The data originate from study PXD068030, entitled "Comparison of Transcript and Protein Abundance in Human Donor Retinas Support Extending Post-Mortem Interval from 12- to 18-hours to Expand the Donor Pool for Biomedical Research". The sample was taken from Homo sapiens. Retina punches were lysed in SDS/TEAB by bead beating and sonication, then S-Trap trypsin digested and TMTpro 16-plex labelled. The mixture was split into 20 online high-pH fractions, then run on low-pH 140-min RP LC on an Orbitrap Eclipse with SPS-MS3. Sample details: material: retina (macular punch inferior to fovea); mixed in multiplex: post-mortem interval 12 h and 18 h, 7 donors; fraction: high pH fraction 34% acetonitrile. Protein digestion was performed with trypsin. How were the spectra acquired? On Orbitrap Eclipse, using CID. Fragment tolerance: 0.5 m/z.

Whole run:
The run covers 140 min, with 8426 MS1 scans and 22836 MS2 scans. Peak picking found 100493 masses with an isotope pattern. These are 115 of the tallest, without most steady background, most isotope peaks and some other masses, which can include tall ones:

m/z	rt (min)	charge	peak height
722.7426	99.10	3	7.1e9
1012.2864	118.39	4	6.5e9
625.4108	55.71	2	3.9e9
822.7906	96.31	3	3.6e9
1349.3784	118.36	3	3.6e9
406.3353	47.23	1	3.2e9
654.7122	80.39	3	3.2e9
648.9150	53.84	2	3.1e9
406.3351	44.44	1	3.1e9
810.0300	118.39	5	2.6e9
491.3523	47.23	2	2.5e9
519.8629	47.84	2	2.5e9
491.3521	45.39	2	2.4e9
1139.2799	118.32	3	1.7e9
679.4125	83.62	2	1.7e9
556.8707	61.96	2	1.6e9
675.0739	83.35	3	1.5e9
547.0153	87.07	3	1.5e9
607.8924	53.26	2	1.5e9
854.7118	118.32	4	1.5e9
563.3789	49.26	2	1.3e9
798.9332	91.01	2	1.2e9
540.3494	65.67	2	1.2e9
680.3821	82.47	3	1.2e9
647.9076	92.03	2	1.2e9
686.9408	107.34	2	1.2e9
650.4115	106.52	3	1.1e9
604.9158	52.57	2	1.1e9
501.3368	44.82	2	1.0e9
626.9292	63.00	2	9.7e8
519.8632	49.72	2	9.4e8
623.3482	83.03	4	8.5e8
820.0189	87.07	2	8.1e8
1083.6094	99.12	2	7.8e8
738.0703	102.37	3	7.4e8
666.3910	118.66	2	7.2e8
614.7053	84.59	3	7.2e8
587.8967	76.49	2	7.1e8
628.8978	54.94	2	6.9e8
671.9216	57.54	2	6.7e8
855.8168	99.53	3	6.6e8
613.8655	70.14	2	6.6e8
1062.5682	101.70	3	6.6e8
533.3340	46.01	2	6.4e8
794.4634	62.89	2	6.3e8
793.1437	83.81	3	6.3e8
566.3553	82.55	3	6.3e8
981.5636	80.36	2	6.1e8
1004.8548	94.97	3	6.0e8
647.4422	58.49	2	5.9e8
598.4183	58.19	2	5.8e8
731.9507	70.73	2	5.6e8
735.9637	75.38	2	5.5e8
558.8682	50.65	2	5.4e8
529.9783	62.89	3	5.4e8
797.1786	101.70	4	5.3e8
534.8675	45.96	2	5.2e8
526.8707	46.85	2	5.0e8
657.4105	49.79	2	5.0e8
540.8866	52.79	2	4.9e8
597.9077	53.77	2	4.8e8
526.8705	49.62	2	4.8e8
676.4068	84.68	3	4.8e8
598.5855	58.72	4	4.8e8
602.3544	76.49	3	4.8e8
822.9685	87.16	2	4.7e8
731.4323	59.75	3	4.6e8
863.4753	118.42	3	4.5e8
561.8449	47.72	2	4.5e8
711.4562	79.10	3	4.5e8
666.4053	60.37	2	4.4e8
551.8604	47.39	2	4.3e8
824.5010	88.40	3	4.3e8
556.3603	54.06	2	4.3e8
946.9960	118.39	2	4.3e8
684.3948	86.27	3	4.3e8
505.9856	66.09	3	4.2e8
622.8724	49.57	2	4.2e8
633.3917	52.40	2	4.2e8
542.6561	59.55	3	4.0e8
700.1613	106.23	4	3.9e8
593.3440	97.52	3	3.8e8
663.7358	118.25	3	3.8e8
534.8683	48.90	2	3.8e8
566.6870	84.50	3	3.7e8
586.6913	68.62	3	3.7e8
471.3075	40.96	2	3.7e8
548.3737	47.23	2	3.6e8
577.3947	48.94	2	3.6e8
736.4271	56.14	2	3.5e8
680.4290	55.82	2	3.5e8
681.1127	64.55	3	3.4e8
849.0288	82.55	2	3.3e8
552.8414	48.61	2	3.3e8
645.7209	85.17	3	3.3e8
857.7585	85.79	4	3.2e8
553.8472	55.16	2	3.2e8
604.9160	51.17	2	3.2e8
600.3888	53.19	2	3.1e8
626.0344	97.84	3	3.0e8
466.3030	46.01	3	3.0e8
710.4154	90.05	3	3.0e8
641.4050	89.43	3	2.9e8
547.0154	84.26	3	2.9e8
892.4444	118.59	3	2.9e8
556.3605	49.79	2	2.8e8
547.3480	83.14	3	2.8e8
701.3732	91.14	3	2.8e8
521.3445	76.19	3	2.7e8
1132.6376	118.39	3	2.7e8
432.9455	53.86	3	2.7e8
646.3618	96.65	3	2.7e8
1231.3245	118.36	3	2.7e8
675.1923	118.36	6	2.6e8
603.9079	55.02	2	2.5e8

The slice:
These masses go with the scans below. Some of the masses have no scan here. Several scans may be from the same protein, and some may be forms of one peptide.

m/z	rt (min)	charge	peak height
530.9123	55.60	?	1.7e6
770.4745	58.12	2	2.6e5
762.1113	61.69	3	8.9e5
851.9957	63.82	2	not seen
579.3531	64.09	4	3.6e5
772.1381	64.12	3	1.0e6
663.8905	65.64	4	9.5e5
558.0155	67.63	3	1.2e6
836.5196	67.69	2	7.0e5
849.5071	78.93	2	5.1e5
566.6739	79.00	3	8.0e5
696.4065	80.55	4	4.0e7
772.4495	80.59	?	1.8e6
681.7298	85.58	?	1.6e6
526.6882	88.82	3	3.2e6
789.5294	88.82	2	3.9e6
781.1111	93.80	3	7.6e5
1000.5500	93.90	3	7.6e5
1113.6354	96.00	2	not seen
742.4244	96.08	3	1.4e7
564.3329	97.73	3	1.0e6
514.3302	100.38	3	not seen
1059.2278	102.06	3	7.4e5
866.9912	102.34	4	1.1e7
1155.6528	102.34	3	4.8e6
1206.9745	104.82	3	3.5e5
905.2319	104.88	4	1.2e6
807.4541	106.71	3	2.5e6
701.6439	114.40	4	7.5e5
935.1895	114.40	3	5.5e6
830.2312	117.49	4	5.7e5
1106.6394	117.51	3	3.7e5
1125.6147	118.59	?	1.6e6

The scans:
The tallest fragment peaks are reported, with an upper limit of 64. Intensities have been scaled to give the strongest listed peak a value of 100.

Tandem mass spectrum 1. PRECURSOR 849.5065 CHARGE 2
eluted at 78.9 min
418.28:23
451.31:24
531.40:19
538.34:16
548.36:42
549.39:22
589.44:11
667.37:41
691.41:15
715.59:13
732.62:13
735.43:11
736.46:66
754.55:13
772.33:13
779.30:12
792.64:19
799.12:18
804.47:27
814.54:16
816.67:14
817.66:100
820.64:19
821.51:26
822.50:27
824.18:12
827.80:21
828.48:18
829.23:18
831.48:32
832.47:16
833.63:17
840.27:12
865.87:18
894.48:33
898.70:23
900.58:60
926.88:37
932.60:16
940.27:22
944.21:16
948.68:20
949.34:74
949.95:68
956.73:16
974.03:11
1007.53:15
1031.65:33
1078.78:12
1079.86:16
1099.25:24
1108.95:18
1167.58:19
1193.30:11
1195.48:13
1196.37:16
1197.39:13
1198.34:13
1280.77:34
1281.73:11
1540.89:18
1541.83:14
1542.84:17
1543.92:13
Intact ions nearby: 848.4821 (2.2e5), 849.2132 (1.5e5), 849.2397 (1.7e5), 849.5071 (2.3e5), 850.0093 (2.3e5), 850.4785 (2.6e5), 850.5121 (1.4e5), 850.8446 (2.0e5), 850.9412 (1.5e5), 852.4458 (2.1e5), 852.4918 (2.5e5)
Top candidate: [TMTpro]-ILC[Carbamidomethyl]IGAVPGLQPR
Est. probability: 98%
Other candidates: none in contention
Explained peaks:
mz,ion
418.28,b1
531.40,b2
667.37,y6
691.41,b3
804.47,b4
894.48,y9
932.60,b6
1007.53,y10
1031.65,b7
1167.58,y11
1280.77,y12
1281.73,y12 isotope

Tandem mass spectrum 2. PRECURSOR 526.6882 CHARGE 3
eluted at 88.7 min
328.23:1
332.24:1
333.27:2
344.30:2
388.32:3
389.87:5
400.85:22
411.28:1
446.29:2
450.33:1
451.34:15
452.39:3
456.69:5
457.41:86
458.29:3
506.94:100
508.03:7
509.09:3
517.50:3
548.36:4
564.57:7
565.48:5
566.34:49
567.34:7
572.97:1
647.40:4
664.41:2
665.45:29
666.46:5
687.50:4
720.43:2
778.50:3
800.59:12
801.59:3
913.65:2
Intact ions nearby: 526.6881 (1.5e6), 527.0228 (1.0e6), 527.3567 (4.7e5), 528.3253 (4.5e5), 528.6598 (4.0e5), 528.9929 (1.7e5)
Top candidate: [TMTpro]-GVILLIVDK[TMTpro]
Est. probability: 99%
Other candidates: none in contention
Explained peaks:
mz,ion
333.27,y3++
389.87,y4++
400.85,b5++
451.34,y1
452.39,y1 isotope
457.41,b6++
506.94,b7++
548.36,y2-H2O
564.57,b8++
566.34,y2
567.34,y2 isotope
647.40,y3-H2O
665.45,y3
666.46,y3 isotope
687.50,b4
778.50,y4
800.59,b5
801.59,b5 isotope
913.65,b6

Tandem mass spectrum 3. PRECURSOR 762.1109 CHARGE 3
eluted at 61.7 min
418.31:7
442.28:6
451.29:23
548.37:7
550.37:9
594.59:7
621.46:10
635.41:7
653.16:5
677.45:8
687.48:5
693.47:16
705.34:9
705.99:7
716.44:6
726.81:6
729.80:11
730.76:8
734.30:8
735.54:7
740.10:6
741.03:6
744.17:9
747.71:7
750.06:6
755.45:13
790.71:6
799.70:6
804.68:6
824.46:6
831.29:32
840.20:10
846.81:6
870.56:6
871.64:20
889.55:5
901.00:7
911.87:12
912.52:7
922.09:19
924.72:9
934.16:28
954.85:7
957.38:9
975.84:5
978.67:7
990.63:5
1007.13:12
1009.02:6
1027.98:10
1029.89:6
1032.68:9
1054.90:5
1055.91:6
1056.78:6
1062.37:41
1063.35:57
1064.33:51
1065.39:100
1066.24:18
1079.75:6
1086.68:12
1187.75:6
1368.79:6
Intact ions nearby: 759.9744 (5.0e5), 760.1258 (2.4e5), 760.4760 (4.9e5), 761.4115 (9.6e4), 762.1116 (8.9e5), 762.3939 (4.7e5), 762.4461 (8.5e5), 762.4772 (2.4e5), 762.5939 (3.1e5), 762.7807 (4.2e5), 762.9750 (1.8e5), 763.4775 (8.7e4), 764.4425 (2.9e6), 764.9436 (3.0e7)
Top candidate: [TMTpro]-ITSAFSSVK[TMTpro]PSEAVPR
Est. probability: 99%
Other candidates: none in contention
Explained peaks:
mz,ion
418.31,b1
442.28,y4
594.59,y8++
677.45,b4
687.48,y10++
755.45,y7
804.68,y12++
824.46,b5
840.20,y13++
922.09,b12++
934.16,y15++
957.38,b13++
1007.13,b14++
1187.75,y8

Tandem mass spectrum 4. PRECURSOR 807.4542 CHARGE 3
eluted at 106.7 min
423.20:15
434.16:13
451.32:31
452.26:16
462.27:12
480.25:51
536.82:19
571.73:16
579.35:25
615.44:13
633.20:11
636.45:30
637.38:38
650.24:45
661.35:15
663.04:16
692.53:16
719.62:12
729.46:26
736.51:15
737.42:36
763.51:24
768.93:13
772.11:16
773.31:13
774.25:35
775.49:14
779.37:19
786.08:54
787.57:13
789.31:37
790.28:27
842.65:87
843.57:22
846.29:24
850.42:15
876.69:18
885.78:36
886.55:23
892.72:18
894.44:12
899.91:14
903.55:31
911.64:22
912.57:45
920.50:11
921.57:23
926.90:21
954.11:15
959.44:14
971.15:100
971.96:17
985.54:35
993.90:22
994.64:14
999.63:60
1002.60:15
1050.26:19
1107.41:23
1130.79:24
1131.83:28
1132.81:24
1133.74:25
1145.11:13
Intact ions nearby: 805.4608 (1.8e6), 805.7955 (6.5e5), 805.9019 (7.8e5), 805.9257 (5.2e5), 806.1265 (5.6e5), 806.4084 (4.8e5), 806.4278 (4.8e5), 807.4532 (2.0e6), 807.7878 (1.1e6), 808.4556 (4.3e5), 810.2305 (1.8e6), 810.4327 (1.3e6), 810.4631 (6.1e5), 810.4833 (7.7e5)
Top candidate: [TMTpro]-EPSIDLLQAFVEHWK[TMTpro]
Est. probability: 99%
Other candidates: none in contention
Explained peaks:
mz,ion
434.16,b1
451.32,y1
536.82,b7++
636.45,b9++
637.38,y2
774.25,y3
846.29,b5
892.72,b13++
903.55,y4
959.44,b6
985.54,b14++
1002.60,y5

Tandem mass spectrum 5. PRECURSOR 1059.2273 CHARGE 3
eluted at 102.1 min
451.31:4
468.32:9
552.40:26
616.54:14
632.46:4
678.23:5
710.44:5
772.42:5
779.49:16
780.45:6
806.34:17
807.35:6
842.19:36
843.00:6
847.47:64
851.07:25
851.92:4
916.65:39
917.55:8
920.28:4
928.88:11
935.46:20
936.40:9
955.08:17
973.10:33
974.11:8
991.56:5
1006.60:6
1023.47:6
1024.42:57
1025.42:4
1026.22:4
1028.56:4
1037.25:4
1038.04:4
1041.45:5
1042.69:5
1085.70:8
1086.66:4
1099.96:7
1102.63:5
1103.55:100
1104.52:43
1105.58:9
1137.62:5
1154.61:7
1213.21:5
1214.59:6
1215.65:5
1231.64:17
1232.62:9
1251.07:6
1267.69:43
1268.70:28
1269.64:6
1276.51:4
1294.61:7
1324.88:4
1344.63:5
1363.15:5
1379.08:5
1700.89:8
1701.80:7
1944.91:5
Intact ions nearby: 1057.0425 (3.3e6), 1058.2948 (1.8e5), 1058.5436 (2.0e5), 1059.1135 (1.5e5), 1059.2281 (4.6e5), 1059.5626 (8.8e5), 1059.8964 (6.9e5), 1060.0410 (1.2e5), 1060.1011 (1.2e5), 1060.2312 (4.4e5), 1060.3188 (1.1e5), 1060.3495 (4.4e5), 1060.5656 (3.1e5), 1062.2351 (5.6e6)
Top candidate: none found

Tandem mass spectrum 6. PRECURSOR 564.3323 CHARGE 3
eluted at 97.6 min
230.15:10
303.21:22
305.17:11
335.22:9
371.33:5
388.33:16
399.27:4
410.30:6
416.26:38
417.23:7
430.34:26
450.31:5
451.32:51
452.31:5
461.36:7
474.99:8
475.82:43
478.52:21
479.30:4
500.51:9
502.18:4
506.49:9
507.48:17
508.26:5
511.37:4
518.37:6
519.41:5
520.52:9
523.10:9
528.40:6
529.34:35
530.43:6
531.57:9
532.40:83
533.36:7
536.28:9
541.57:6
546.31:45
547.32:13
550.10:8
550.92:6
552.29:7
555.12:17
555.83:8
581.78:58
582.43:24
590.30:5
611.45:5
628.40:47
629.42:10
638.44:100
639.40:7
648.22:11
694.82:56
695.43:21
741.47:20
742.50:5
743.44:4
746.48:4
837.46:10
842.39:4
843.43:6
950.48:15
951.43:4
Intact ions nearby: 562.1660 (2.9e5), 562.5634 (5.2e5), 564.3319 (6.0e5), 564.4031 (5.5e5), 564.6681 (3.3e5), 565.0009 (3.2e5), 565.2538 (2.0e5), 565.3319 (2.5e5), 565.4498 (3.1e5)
Top candidate: [TMTpro]-DGLSC[Carbamidomethyl]LIVLLQR
Est. probability: 99%
Other candidates: none in contention
Explained peaks:
mz,ion
303.21,y2
371.33,y6++
399.27,y3-NH3
416.26,y3
417.23,y3 isotope
475.82,b6++
511.37,y4-H2O
529.34,y4
530.43,y4 isotope
532.40,b7++
581.78,b8++
590.30,b3
611.45,y5-NH3
628.40,y5
629.42,y5 isotope
638.44,b9++
694.82,b10++
741.47,y6
742.50,y6 isotope
837.46,b5
950.48,b6
951.43,b6 isotope

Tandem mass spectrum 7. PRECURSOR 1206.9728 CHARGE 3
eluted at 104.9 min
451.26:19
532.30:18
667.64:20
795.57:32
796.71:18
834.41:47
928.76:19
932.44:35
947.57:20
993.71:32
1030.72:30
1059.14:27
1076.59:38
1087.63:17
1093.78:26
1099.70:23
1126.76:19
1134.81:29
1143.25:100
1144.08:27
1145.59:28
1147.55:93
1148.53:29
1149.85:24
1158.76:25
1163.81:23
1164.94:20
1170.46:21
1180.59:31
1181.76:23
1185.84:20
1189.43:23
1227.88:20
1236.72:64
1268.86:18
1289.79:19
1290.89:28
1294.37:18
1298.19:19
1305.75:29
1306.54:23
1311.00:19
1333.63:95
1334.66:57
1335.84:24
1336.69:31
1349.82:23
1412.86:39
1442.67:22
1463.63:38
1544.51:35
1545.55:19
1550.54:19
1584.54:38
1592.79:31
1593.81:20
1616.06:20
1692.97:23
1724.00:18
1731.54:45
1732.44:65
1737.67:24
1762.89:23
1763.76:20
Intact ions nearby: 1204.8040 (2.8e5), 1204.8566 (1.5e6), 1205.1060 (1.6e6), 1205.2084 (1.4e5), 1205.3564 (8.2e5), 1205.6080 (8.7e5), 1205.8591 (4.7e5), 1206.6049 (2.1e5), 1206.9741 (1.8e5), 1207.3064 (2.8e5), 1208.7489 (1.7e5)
Top candidate: [TMTpro]-AGVC[Carbamidomethyl]AALEAWPALQIAVENGFGGVHSQEK[TMTpro] isolated at M+1
Est. probability: 65%
Other candidates: [TMTpro]-AGVC[Carbamidomethyl]AALEAWPALQIAVEN[Deamidated]GFGGVHSQEK[TMTpro] (15%); [TMTpro]-AGVC[Carbamidomethyl]AALEAWPALQ[Deamidated]IAVENGFGGVHSQEK[TMTpro] (5%)
Explained peaks (first sequence):
mz,ion
451.26,y1
532.30,b3
795.57,y4
796.71,y4 isotope
834.41,b6
928.76,b15++ or y23+++
932.44,y5
947.57,b7
1059.14,y17++
1076.59,b8
1143.25,y19++
1145.59,y8
1147.55,b9
1148.53,b9 isotope
1163.81,b20++
1294.37,b23++
1333.63,b10
1334.66,b10 isotope
1336.69,y22++
1349.82,y10
1463.63,y11
1584.54,b28++
1592.79,y12
1593.81,y12 isotope
1762.89,y14
1763.76,y14 isotope

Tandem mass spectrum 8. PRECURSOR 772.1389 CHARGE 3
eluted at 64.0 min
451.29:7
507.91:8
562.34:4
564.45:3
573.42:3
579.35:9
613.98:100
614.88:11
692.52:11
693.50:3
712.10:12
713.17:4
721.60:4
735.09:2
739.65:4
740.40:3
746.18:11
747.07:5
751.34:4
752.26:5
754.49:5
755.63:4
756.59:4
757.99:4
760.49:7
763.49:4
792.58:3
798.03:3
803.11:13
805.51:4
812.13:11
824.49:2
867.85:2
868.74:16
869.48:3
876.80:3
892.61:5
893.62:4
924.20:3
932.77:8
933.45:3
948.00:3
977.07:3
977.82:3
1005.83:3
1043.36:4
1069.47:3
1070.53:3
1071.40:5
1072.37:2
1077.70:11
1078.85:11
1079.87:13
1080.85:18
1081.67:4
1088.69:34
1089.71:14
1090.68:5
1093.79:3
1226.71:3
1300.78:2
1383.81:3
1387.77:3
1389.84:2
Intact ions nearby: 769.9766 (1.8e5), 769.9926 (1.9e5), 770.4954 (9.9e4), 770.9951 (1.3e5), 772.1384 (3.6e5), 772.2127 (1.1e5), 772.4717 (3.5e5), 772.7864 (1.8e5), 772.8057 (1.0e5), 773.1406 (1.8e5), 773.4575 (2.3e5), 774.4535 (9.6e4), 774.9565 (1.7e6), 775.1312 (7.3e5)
Top candidate: [TMTpro]-K[TMTpro]NYPDPVSIIQK[TMTpro]
Est. probability: 99%
Other candidates: none in contention
Explained peaks:
mz,ion
451.29,y1
562.34,y2-NH3
579.35,y2
613.98,b5++
692.52,y3
693.50,y3 isotope
712.10,b7++
803.11,b9-H2O++
805.51,y4
812.13,b9++
868.74,b10++
892.61,y5
1088.69,y7
1089.71,y7 isotope
1226.71,b5
1300.78,y9

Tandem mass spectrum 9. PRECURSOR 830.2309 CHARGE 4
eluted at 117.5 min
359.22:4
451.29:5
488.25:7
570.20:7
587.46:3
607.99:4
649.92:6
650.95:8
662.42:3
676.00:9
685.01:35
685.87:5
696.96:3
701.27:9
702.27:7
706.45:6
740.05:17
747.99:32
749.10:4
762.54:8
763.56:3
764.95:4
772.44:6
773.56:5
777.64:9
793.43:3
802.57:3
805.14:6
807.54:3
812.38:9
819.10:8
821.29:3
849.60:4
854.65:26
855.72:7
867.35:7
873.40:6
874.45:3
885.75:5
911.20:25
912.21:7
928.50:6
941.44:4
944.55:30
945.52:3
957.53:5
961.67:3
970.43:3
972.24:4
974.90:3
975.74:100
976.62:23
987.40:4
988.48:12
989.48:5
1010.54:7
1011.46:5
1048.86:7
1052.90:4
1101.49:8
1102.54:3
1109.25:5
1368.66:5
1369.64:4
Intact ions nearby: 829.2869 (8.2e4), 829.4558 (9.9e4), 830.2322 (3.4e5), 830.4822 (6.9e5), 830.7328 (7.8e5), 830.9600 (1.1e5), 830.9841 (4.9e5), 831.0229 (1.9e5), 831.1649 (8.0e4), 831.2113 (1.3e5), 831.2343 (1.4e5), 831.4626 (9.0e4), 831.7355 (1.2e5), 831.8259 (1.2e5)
Top candidate: [TMTpro]-LLLLDLSHNSLLALEPGILDTANVEALR
Est. probability: 99%
Other candidates: none in contention
Explained peaks:
mz,ion
359.22,y3
488.25,y4
587.46,y5
676.00,y13-H2O++
685.01,y13++
701.27,y6
772.44,y7
819.10,b12++
873.40,y8
874.45,y8 isotope
911.20,b14++
970.43,y9-H2O
975.74,b15++
988.48,y9
989.48,y9 isotope
1101.49,y10
1102.54,y10 isotope
1109.25,b18++
1368.66,y13
1369.64,y13 isotope

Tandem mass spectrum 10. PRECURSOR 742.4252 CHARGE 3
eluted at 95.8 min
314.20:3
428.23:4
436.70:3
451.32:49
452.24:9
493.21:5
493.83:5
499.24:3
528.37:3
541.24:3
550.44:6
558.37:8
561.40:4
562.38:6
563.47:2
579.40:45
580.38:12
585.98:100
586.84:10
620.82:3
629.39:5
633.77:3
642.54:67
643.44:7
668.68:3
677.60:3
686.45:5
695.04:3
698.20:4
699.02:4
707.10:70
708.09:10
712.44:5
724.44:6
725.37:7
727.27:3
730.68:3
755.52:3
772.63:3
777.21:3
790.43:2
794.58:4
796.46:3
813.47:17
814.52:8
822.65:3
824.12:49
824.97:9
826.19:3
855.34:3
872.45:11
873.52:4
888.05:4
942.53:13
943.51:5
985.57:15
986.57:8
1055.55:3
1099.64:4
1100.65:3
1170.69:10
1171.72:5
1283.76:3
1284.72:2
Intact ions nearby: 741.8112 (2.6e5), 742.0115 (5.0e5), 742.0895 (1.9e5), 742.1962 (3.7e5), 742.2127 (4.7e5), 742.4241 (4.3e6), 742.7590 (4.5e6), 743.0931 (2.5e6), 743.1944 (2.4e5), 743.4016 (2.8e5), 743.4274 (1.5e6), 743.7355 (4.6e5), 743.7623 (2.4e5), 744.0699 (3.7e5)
Top candidate: [TMTpro]-GPVAGWINALEAYQK[TMTpro]
Est. probability: 99%
Other candidates: none in contention
Explained peaks:
mz,ion
451.32,y1
452.24,y1 isotope
550.44,b8++
558.37,b3
561.40,y2-H2O
562.38,y2-NH3
563.47,y2-NH3 isotope
579.40,y2
580.38,y2 isotope
585.98,b9++
620.82,y8++
629.39,b4
642.54,b10++
677.60,y9++
686.45,b5
707.10,b11++
724.44,y3-H2O
725.37,y3-NH3
796.46,y4-NH3
813.47,y4
814.52,y4 isotope
824.12,b13++
872.45,b6
873.52,b6 isotope
888.05,b14++
942.53,y5
943.51,y5 isotope
985.57,b7
986.57,b7 isotope
1055.55,y6
1099.64,b8
1100.65,b8 isotope
1170.69,b9
1171.72,b9 isotope
1283.76,b10
1284.72,b10 isotope

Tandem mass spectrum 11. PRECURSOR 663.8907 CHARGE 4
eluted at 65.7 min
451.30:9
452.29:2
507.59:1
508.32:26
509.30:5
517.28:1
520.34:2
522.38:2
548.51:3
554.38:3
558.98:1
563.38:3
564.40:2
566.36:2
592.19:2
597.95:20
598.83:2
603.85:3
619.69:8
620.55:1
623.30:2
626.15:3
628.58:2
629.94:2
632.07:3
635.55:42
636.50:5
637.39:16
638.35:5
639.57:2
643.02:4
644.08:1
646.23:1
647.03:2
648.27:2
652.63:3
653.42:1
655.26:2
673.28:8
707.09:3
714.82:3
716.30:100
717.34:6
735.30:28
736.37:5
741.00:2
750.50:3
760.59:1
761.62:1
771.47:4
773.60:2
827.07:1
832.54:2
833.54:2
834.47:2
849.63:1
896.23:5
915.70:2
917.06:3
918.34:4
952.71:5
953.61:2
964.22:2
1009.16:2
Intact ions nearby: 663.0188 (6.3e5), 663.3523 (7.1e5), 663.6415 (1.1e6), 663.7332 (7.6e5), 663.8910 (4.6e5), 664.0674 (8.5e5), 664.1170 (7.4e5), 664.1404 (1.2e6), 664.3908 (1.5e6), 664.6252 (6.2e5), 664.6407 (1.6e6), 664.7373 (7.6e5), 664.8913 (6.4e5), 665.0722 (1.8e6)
Top candidate: no confident match

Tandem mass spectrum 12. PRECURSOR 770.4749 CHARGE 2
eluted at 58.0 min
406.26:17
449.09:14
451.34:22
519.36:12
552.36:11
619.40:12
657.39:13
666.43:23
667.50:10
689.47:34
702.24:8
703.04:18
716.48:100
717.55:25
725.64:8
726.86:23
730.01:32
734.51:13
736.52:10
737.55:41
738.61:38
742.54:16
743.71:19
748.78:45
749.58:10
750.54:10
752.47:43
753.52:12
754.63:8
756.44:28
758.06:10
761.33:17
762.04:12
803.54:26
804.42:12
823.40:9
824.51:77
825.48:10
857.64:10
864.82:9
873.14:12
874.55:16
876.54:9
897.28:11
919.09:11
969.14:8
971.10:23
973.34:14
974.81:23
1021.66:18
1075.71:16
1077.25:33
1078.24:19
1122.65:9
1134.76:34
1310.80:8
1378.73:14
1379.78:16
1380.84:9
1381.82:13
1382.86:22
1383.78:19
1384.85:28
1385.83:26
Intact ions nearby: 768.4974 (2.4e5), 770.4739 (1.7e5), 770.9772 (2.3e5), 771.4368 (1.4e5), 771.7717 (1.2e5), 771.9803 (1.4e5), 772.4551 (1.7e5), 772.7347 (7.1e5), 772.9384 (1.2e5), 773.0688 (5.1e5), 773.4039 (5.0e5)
Top candidate: [TMTpro]-TLFASPPAK[TMTpro]
Est. probability: 99%
Other candidates: none in contention
Explained peaks:
mz,ion
406.26,b1
451.34,y1
519.36,b2
619.40,y3
666.43,b3
667.50,b3 isotope
716.48,y4
717.55,y4 isotope
737.55,b4
803.54,y5
804.42,y5 isotope
824.51,b5
825.48,b5 isotope
874.55,y6
1021.66,y7
1134.76,y8

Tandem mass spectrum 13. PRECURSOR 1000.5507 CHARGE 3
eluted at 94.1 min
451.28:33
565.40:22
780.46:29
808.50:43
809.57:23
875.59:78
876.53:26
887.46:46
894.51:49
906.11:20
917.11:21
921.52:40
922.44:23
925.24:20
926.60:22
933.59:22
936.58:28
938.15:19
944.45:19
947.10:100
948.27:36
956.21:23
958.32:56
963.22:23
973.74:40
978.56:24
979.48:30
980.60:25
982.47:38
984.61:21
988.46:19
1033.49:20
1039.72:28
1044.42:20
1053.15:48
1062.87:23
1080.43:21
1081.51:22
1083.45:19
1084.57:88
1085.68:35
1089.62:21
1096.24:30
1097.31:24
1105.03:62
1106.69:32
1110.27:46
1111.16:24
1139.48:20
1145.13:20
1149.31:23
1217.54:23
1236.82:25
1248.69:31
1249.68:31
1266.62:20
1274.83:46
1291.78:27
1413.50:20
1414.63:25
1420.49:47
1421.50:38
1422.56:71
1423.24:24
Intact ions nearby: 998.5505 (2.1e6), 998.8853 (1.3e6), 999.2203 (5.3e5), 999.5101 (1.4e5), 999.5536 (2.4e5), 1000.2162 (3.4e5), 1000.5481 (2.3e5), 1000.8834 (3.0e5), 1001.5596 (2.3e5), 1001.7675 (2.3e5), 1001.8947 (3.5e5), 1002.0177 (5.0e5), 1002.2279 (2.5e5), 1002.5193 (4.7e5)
Top candidate: [TMTpro]-LFQDLYPFIQGEHVLNSQNK[TMTpro] isolated at M+1
Est. probability: 90%
Other candidates: none in contention
Explained peaks:
mz,ion
451.28,y1
565.40,y2 or b2
780.46,y4
808.50,b4
809.57,b4 isotope
894.51,y5
921.52,b5
922.44,b5 isotope
938.15,b13-H2O++
947.10,b13++
958.32,y14++
1039.72,y15++
1053.15,b15++
1084.57,b6
1085.68,b6 isotope
1089.62,y7-NH3
1096.24,y16++
1106.69,y7
1110.27,b16++
1217.54,y18++ or b18++
1274.83,b19++

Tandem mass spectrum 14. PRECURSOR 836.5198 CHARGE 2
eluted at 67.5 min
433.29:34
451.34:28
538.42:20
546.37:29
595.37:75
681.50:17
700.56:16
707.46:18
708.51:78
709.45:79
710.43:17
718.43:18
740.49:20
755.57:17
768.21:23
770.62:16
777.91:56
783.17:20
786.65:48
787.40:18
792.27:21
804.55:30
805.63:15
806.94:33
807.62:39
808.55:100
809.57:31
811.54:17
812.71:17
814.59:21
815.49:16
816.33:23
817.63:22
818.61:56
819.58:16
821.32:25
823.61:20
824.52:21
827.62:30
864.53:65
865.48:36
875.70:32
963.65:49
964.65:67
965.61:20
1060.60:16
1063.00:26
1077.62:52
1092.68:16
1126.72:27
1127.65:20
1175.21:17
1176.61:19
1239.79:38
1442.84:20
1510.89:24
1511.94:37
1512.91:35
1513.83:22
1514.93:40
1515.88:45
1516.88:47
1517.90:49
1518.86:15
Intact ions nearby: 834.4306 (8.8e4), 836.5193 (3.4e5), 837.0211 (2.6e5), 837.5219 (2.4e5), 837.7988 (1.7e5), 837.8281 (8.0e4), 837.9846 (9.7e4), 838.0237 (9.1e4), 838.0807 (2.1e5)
Top candidate: [TMTpro]-QLYVGVLGSK[TMTpro]
Est. probability: 99%
Other candidates: none in contention
Explained peaks:
mz,ion
433.29,b1
451.34,y1
538.42,y2
546.37,b2
595.37,y3
681.50,a3
708.51,y4
709.45,b3
710.43,b3 isotope
807.62,y5
808.55,b4
809.57,b4 isotope
827.62,precursor-H2O++
864.53,y6
963.65,y7
964.65,b6
965.61,b6 isotope
1060.60,b7-NH3
1077.62,b7
1126.72,y8
1127.65,y8 isotope
1239.79,y9

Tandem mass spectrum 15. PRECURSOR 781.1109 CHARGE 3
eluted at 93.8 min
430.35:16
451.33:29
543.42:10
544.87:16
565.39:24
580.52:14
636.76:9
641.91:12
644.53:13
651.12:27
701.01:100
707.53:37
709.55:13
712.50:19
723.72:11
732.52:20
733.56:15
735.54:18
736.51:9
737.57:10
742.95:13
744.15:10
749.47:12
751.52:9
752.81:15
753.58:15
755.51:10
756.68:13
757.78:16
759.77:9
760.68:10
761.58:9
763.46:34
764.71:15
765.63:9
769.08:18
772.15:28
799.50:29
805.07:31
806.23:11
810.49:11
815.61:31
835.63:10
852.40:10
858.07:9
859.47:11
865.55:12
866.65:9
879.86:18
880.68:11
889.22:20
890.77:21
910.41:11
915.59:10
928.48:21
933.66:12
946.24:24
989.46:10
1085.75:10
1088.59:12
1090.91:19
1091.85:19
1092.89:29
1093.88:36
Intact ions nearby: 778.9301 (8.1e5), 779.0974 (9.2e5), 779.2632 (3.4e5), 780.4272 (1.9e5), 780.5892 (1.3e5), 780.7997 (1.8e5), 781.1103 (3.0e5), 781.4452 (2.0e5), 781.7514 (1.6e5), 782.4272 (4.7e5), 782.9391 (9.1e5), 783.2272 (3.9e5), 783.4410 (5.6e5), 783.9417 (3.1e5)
Top candidate: [TMTpro]-RPWDLISQLESFNK[TMTpro]
Est. probability: 99%
Other candidates: none in contention
Explained peaks:
mz,ion
430.35,b4++
451.33,y1
543.42,b6++
565.39,y2
651.12,b8++
707.53,b9++
712.50,y3
772.15,b10++
799.50,y4
815.61,b11++
859.47,b4
889.22,b12++
928.48,y5
946.24,b13++
1085.75,b6

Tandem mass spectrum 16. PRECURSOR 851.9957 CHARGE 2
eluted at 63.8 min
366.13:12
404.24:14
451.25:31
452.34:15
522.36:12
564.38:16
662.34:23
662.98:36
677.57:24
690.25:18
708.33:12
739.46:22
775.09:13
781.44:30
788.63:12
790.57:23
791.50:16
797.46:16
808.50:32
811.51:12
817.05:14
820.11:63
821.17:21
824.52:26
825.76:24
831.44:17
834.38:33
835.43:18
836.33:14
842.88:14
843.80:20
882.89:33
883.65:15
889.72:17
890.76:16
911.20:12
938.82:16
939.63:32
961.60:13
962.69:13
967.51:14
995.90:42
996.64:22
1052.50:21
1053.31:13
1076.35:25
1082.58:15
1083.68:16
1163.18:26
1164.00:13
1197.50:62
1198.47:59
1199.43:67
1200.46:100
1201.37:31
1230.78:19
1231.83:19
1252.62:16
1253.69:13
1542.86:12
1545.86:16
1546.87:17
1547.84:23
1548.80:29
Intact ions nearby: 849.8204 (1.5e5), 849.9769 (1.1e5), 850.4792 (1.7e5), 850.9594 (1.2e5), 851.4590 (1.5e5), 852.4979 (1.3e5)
Top candidate: [TMTpro]-GFINMQSVAK[TMTpro]
Est. probability: 90%
Other candidates: none in contention
Explained peaks:
mz,ion
451.25,y1
522.36,y2
708.33,y4
842.88,precursor-H2O++
967.51,y6
1082.58,b7
1252.62,b9
1253.69,b9 isotope

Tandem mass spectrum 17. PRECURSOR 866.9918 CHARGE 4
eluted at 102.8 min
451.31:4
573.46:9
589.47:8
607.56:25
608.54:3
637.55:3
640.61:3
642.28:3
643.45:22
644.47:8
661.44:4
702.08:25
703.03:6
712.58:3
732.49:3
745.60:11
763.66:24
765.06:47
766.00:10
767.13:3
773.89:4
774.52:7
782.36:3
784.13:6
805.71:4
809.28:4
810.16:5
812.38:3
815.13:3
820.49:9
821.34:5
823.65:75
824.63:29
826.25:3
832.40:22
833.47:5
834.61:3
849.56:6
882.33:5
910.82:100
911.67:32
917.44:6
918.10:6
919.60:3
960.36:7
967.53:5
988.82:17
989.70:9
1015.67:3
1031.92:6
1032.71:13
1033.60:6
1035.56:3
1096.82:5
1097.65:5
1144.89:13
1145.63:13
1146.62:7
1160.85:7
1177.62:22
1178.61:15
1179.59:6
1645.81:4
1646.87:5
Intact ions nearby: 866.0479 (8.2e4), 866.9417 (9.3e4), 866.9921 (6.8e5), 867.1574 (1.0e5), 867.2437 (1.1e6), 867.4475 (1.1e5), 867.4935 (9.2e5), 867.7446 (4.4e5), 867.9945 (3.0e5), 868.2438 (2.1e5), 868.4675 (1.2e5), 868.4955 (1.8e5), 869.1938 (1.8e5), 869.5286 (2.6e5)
Top candidate: [TMTpro]-IGEWELIQESGVPLK[TMTpro]PLFGPGYTGIR
Est. probability: 99%
Other candidates: none in contention
Explained peaks:
mz,ion
573.46,b7++
589.47,y11++
607.56,y14+++
702.08,b9++
745.60,b10++ or y7-H2O
763.66,y7
820.49,y8
821.34,y8 isotope
823.65,b12++
910.82,y14++
960.36,y15++
967.53,y9
988.82,y16++
1032.71,b6
1033.60,b6 isotope
1096.82,y18++
1144.89,b15++
1145.63,b7
1146.62,b7 isotope
1177.62,y11
1178.61,y11 isotope

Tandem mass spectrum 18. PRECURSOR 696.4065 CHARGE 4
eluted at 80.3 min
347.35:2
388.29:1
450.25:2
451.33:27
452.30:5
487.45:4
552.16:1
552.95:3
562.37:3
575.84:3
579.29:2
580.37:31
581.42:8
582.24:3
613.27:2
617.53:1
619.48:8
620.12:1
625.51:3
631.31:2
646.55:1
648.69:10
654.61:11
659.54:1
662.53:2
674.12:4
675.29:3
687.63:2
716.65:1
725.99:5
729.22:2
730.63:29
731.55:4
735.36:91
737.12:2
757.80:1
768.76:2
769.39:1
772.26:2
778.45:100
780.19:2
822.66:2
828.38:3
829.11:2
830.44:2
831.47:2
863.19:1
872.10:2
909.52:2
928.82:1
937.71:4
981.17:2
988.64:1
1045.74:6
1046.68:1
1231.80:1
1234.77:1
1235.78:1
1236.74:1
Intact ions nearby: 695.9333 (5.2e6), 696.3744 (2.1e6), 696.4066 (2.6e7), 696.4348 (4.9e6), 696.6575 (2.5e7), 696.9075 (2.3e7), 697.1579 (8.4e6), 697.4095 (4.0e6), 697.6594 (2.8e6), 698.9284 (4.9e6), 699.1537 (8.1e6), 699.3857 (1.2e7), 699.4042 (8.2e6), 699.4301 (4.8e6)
Top candidate: [TMTpro]-LK[TMTpro]DHMLIPVSMSELEK[TMTpro]
Est. probability: 99%
Other candidates: none in contention
Explained peaks:
mz,ion
451.33,y1
452.30,y1 isotope
562.37,y2-H2O
580.37,y2
581.42,y2 isotope
619.48,b11-H2O+++
625.51,b11+++
648.69,b12-H2O+++ or b12-NH3+++
654.61,b12+++
674.12,b6++
730.63,b7++
735.36,b14+++
778.45,b15+++
828.38,b9++
1045.74,b13++

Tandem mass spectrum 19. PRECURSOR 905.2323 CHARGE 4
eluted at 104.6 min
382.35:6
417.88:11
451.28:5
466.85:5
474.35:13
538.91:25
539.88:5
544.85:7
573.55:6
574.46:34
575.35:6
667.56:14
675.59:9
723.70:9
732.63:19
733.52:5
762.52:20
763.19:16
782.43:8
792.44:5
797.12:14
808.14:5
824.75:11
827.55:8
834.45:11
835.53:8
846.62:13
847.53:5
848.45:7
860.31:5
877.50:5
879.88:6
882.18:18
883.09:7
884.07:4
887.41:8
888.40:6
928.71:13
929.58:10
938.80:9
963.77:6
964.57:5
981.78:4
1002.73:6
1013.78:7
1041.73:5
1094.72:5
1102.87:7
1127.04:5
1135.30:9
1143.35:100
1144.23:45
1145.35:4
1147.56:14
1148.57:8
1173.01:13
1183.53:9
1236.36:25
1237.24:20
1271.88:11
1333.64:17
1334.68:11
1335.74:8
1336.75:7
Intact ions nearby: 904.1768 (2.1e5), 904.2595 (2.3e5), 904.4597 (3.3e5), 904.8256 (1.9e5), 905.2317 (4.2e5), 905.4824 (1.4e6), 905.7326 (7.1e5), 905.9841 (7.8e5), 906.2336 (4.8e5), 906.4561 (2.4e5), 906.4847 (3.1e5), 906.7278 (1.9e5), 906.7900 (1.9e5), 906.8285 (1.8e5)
Top candidate: [TMTpro]-AGVC[Carbamidomethyl]AALEAWPALQIAVENGFGGVHSQEK[TMTpro]
Est. probability: 99%
Other candidates: none in contention
Explained peaks:
mz,ion
417.88,b6++
451.28,y1
466.85,y5++
474.35,b7++
538.91,b8++
544.85,y7++
574.46,b9++
667.56,b10++
675.59,y10++
732.63,y11++
762.52,y19+++
763.19,b5
797.12,y12++
824.75,y20+++
834.45,b6
835.53,b6 isotope
846.62,y13++
882.18,y14++
928.71,b15++
938.80,y15++
1002.73,y16++
1094.72,y18++
1135.30,b19++
1143.35,y19++
1147.56,b9
1148.57,b9 isotope
1236.36,y20++
1271.88,y21++
1333.64,b10
1334.68,b10 isotope

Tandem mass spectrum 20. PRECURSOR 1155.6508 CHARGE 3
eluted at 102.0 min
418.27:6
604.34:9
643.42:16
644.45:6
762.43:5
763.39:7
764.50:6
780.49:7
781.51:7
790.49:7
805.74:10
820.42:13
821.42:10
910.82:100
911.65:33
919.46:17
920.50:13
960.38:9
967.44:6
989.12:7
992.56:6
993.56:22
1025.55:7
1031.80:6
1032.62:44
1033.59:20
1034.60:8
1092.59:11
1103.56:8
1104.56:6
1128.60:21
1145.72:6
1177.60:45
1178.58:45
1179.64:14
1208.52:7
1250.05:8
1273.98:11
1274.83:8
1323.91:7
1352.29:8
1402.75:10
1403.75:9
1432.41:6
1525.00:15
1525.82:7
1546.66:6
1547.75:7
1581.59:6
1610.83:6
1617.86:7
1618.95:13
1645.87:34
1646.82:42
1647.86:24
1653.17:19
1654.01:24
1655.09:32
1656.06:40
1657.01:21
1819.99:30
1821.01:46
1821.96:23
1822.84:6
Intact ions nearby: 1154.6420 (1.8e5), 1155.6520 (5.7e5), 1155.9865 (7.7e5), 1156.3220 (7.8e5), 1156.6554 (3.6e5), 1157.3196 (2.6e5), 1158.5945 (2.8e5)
The same neutral mass as scan 17, in a different charge state. Shared peaks include scan 17's b7, y7, y8, y9, y11, y14++ and y15++.
Top candidate: [TMTpro]-IGEWELIQESGVPLK[TMTpro]PLFGPGYTGIR
Est. probability: 99%
Other candidates: none in contention
Explained peaks:
mz,ion
418.27,b1
604.34,b3
762.43,a4
763.39,y7
790.49,b4
805.74,y12++ or y20-H2O+++
820.42,y8
910.82,y14++
919.46,b5
960.38,y15++
967.44,y9
1128.60,b7-NH3
1145.72,b7
1177.60,y11
1273.98,y21++
1402.75,b9
1403.75,b9 isotope
1546.66,b11
1547.75,b11 isotope
1617.86,a12
1645.87,b12 or b25++
1819.99,y14

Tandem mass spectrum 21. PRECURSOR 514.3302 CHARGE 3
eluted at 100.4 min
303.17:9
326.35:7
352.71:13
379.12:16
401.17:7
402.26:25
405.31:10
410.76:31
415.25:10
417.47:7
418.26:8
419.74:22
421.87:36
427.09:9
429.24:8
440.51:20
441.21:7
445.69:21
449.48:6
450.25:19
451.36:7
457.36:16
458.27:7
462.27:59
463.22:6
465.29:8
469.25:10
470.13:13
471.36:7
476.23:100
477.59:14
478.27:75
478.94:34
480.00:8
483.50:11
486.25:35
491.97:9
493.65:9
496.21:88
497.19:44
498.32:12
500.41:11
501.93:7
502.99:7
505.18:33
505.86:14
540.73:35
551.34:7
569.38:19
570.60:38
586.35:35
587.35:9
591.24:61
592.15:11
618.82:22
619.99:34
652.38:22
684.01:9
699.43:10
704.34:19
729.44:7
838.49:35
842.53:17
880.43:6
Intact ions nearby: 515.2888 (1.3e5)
Top candidate: [TMTpro]-LVPDLLAIVQR
Est. probability: 90%
Other candidates: none in contention
Explained peaks:
mz,ion
303.17,y2
402.26,y3
418.26,b1
421.87,b5++
478.27,b6++
570.60,b8++
586.35,y5 or a3
619.99,b9++
684.01,b10++
699.43,y6
729.44,b4
842.53,b5

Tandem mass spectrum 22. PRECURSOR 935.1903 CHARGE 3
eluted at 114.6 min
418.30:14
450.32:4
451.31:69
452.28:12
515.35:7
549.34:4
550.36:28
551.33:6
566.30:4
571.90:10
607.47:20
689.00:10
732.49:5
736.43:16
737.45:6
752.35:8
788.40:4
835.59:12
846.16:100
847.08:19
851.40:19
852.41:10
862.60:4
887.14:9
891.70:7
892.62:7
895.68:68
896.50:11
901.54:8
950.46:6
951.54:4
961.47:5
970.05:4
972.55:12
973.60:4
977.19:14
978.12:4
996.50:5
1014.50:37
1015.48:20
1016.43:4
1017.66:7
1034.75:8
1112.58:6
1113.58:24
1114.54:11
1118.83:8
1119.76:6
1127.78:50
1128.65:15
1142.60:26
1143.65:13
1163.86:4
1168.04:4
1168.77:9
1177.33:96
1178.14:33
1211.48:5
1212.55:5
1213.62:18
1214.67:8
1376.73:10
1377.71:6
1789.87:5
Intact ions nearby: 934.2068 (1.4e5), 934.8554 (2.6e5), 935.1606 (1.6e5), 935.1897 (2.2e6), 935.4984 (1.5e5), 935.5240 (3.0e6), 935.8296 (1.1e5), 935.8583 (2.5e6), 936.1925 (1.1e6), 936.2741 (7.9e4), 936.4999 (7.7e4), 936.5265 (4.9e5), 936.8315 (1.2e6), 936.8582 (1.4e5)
Top candidate: [TMTpro]-LPDSALAGLAYSNLVYDWVK[TMTpro]
Est. probability: 99%
Other candidates: none in contention
Explained peaks:
mz,ion
418.30,b1
451.31,y1
452.28,y1 isotope
515.35,b2
550.36,y2
551.33,y2 isotope
571.90,b9++
607.47,b10++
689.00,b11++
732.49,b12++
736.43,y3
737.45,y3 isotope
788.40,b5
846.16,b14++
851.40,y4
852.41,y4 isotope
895.68,b15++
901.54,b6
972.55,b7
973.60,b7 isotope
977.19,b16++
996.50,y5-H2O
1014.50,y5
1015.48,y5 isotope
1034.75,b17++
1113.58,y6
1114.54,y6 isotope
1118.83,b18-H2O++
1127.78,b18++
1142.60,b9
1143.65,b9 isotope
1168.04,b19-H2O++
1177.33,b19++
1213.62,b10
1214.67,b10 isotope
1376.73,b11
1377.71,b11 isotope
1789.87,b15

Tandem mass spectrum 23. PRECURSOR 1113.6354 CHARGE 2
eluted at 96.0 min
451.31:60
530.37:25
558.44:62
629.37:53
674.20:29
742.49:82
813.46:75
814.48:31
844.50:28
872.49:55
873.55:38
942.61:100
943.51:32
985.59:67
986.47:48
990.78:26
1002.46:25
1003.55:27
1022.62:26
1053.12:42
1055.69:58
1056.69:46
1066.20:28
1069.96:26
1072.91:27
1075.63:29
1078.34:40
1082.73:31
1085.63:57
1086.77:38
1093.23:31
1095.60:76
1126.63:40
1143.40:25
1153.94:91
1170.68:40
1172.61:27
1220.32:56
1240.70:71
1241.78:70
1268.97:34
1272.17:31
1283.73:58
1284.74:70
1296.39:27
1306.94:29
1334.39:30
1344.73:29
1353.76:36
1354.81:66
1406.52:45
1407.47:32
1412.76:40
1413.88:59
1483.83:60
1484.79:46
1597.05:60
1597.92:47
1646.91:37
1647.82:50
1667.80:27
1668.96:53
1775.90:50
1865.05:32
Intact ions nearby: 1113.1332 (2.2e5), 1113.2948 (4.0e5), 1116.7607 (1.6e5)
Top candidate: [TMTpro]-GPVAGWINALEAYQK[TMTpro] isolated at M+1
Est. probability: 99%
Other candidates: none in contention
Explained peaks:
mz,ion
451.31,y1
530.37,a3
558.44,b3
629.37,b4
742.49,y3
813.46,y4
814.48,y4 isotope
844.50,a6
872.49,b6
873.55,b6 isotope
942.61,y5
943.51,y5 isotope
985.59,b7
986.47,b7 isotope
1055.69,y6
1056.69,y6 isotope
1126.63,y7
1170.68,b9
1240.70,y8
1241.78,y8 isotope
1283.73,b10
1353.76,y9
1412.76,b11
1483.83,b12
1484.79,b12 isotope
1597.05,y11
1597.92,y11 isotope
1646.91,b13
1667.80,y12

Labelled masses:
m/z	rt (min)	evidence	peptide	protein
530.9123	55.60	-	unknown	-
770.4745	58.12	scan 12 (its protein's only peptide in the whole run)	[TMTpro]-TLFASPPAK[TMTpro]	POM121C (rests on one peptide)
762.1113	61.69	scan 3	[TMTpro]-ITSAFSSVK[TMTpro]PSEAVPR	JCAD
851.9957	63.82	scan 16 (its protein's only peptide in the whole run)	[TMTpro]-GFINMQSVAK[TMTpro]	DIDO1 (rests on one peptide)
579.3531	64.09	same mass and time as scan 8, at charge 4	[TMTpro]-K[TMTpro]NYPDPVSIIQK[TMTpro]	IARS1
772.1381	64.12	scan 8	[TMTpro]-K[TMTpro]NYPDPVSIIQK[TMTpro]	IARS1
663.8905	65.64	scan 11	unknown	-
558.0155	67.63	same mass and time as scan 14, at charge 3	[TMTpro]-QLYVGVLGSK[TMTpro]	DDAH1
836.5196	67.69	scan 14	[TMTpro]-QLYVGVLGSK[TMTpro]	DDAH1
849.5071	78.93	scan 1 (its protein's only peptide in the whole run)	[TMTpro]-ILC[Carbamidomethyl]IGAVPGLQPR	ARHGEF17 (rests on one peptide)
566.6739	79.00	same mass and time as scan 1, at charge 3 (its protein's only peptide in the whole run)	[TMTpro]-ILC[Carbamidomethyl]IGAVPGLQPR	ARHGEF17 (rests on one peptide)
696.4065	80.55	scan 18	[TMTpro]-LK[TMTpro]DHMLIPVSMSELEK[TMTpro]	DDAH1
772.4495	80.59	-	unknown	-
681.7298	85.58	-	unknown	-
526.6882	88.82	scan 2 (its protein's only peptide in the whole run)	[TMTpro]-GVILLIVDK[TMTpro]	EIF4G2 (rests on one peptide)
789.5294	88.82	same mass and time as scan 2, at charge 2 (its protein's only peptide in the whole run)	[TMTpro]-GVILLIVDK[TMTpro]	EIF4G2 (rests on one peptide)
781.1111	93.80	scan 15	[TMTpro]-RPWDLISQLESFNK[TMTpro]	JCAD
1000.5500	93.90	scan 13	[TMTpro]-LFQDLYPFIQGEHVLNSQNK[TMTpro] isolated at M+1	JCAD
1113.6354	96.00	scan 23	[TMTpro]-GPVAGWINALEAYQK[TMTpro] isolated at M+1	CNDP2
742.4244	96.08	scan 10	[TMTpro]-GPVAGWINALEAYQK[TMTpro]	CNDP2
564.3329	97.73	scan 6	[TMTpro]-DGLSC[Carbamidomethyl]LIVLLQR	HEATR1
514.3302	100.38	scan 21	[TMTpro]-LVPDLLAIVQR	HEATR1
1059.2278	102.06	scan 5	unknown	-
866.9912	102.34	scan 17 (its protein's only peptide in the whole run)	[TMTpro]-IGEWELIQESGVPLK[TMTpro]PLFGPGYTGIR	USP5 (rests on one peptide)
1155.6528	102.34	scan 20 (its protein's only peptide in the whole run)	[TMTpro]-IGEWELIQESGVPLK[TMTpro]PLFGPGYTGIR	USP5 (rests on one peptide)
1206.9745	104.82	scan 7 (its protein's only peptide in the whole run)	[TMTpro]-AGVC[Carbamidomethyl]AALEAWPALQIAVENGFGGVHSQEK[TMTpro] isolated at M+1 (modification uncertain)	TSR2 (rests on one peptide)
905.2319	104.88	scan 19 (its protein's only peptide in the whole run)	[TMTpro]-AGVC[Carbamidomethyl]AALEAWPALQIAVENGFGGVHSQEK[TMTpro]	TSR2 (rests on one peptide)
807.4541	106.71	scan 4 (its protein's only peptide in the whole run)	[TMTpro]-EPSIDLLQAFVEHWK[TMTpro]	FHIP2B (rests on one peptide)
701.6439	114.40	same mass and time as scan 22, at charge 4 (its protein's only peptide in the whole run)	[TMTpro]-LPDSALAGLAYSNLVYDWVK[TMTpro]	HHATL (rests on one peptide)
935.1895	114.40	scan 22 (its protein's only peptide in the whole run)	[TMTpro]-LPDSALAGLAYSNLVYDWVK[TMTpro]	HHATL (rests on one peptide)
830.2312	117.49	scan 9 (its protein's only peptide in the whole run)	[TMTpro]-LLLLDLSHNSLLALEPGILDTANVEALR	VASN (rests on one peptide)
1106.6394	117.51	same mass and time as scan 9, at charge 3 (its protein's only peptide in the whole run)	[TMTpro]-LLLLDLSHNSLLALEPGILDTANVEALR	VASN (rests on one peptide)
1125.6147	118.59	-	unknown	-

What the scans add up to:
- Scans 3, 13 and 15: 3 peptides of Junctional cadherin 5-associated protein (JCAD, Q9P266). These scans cover residues 207-226, 827-840 and 1005-1020 of its 1359 residues.
- Scans 6 and 21: 2 peptides of HEAT repeat-containing protein 1 (HEATR1, Q9H583). These scans cover residues 299-310 and 1644-1654 of its 2144 residues.
- Scans 14 and 18: 2 peptides of N(G),N(G)-dimethylarginine dimethylaminohydrolase 1 (DDAH1, O94760). These scans cover residues 48-57 and 252-267 of its 285 residues.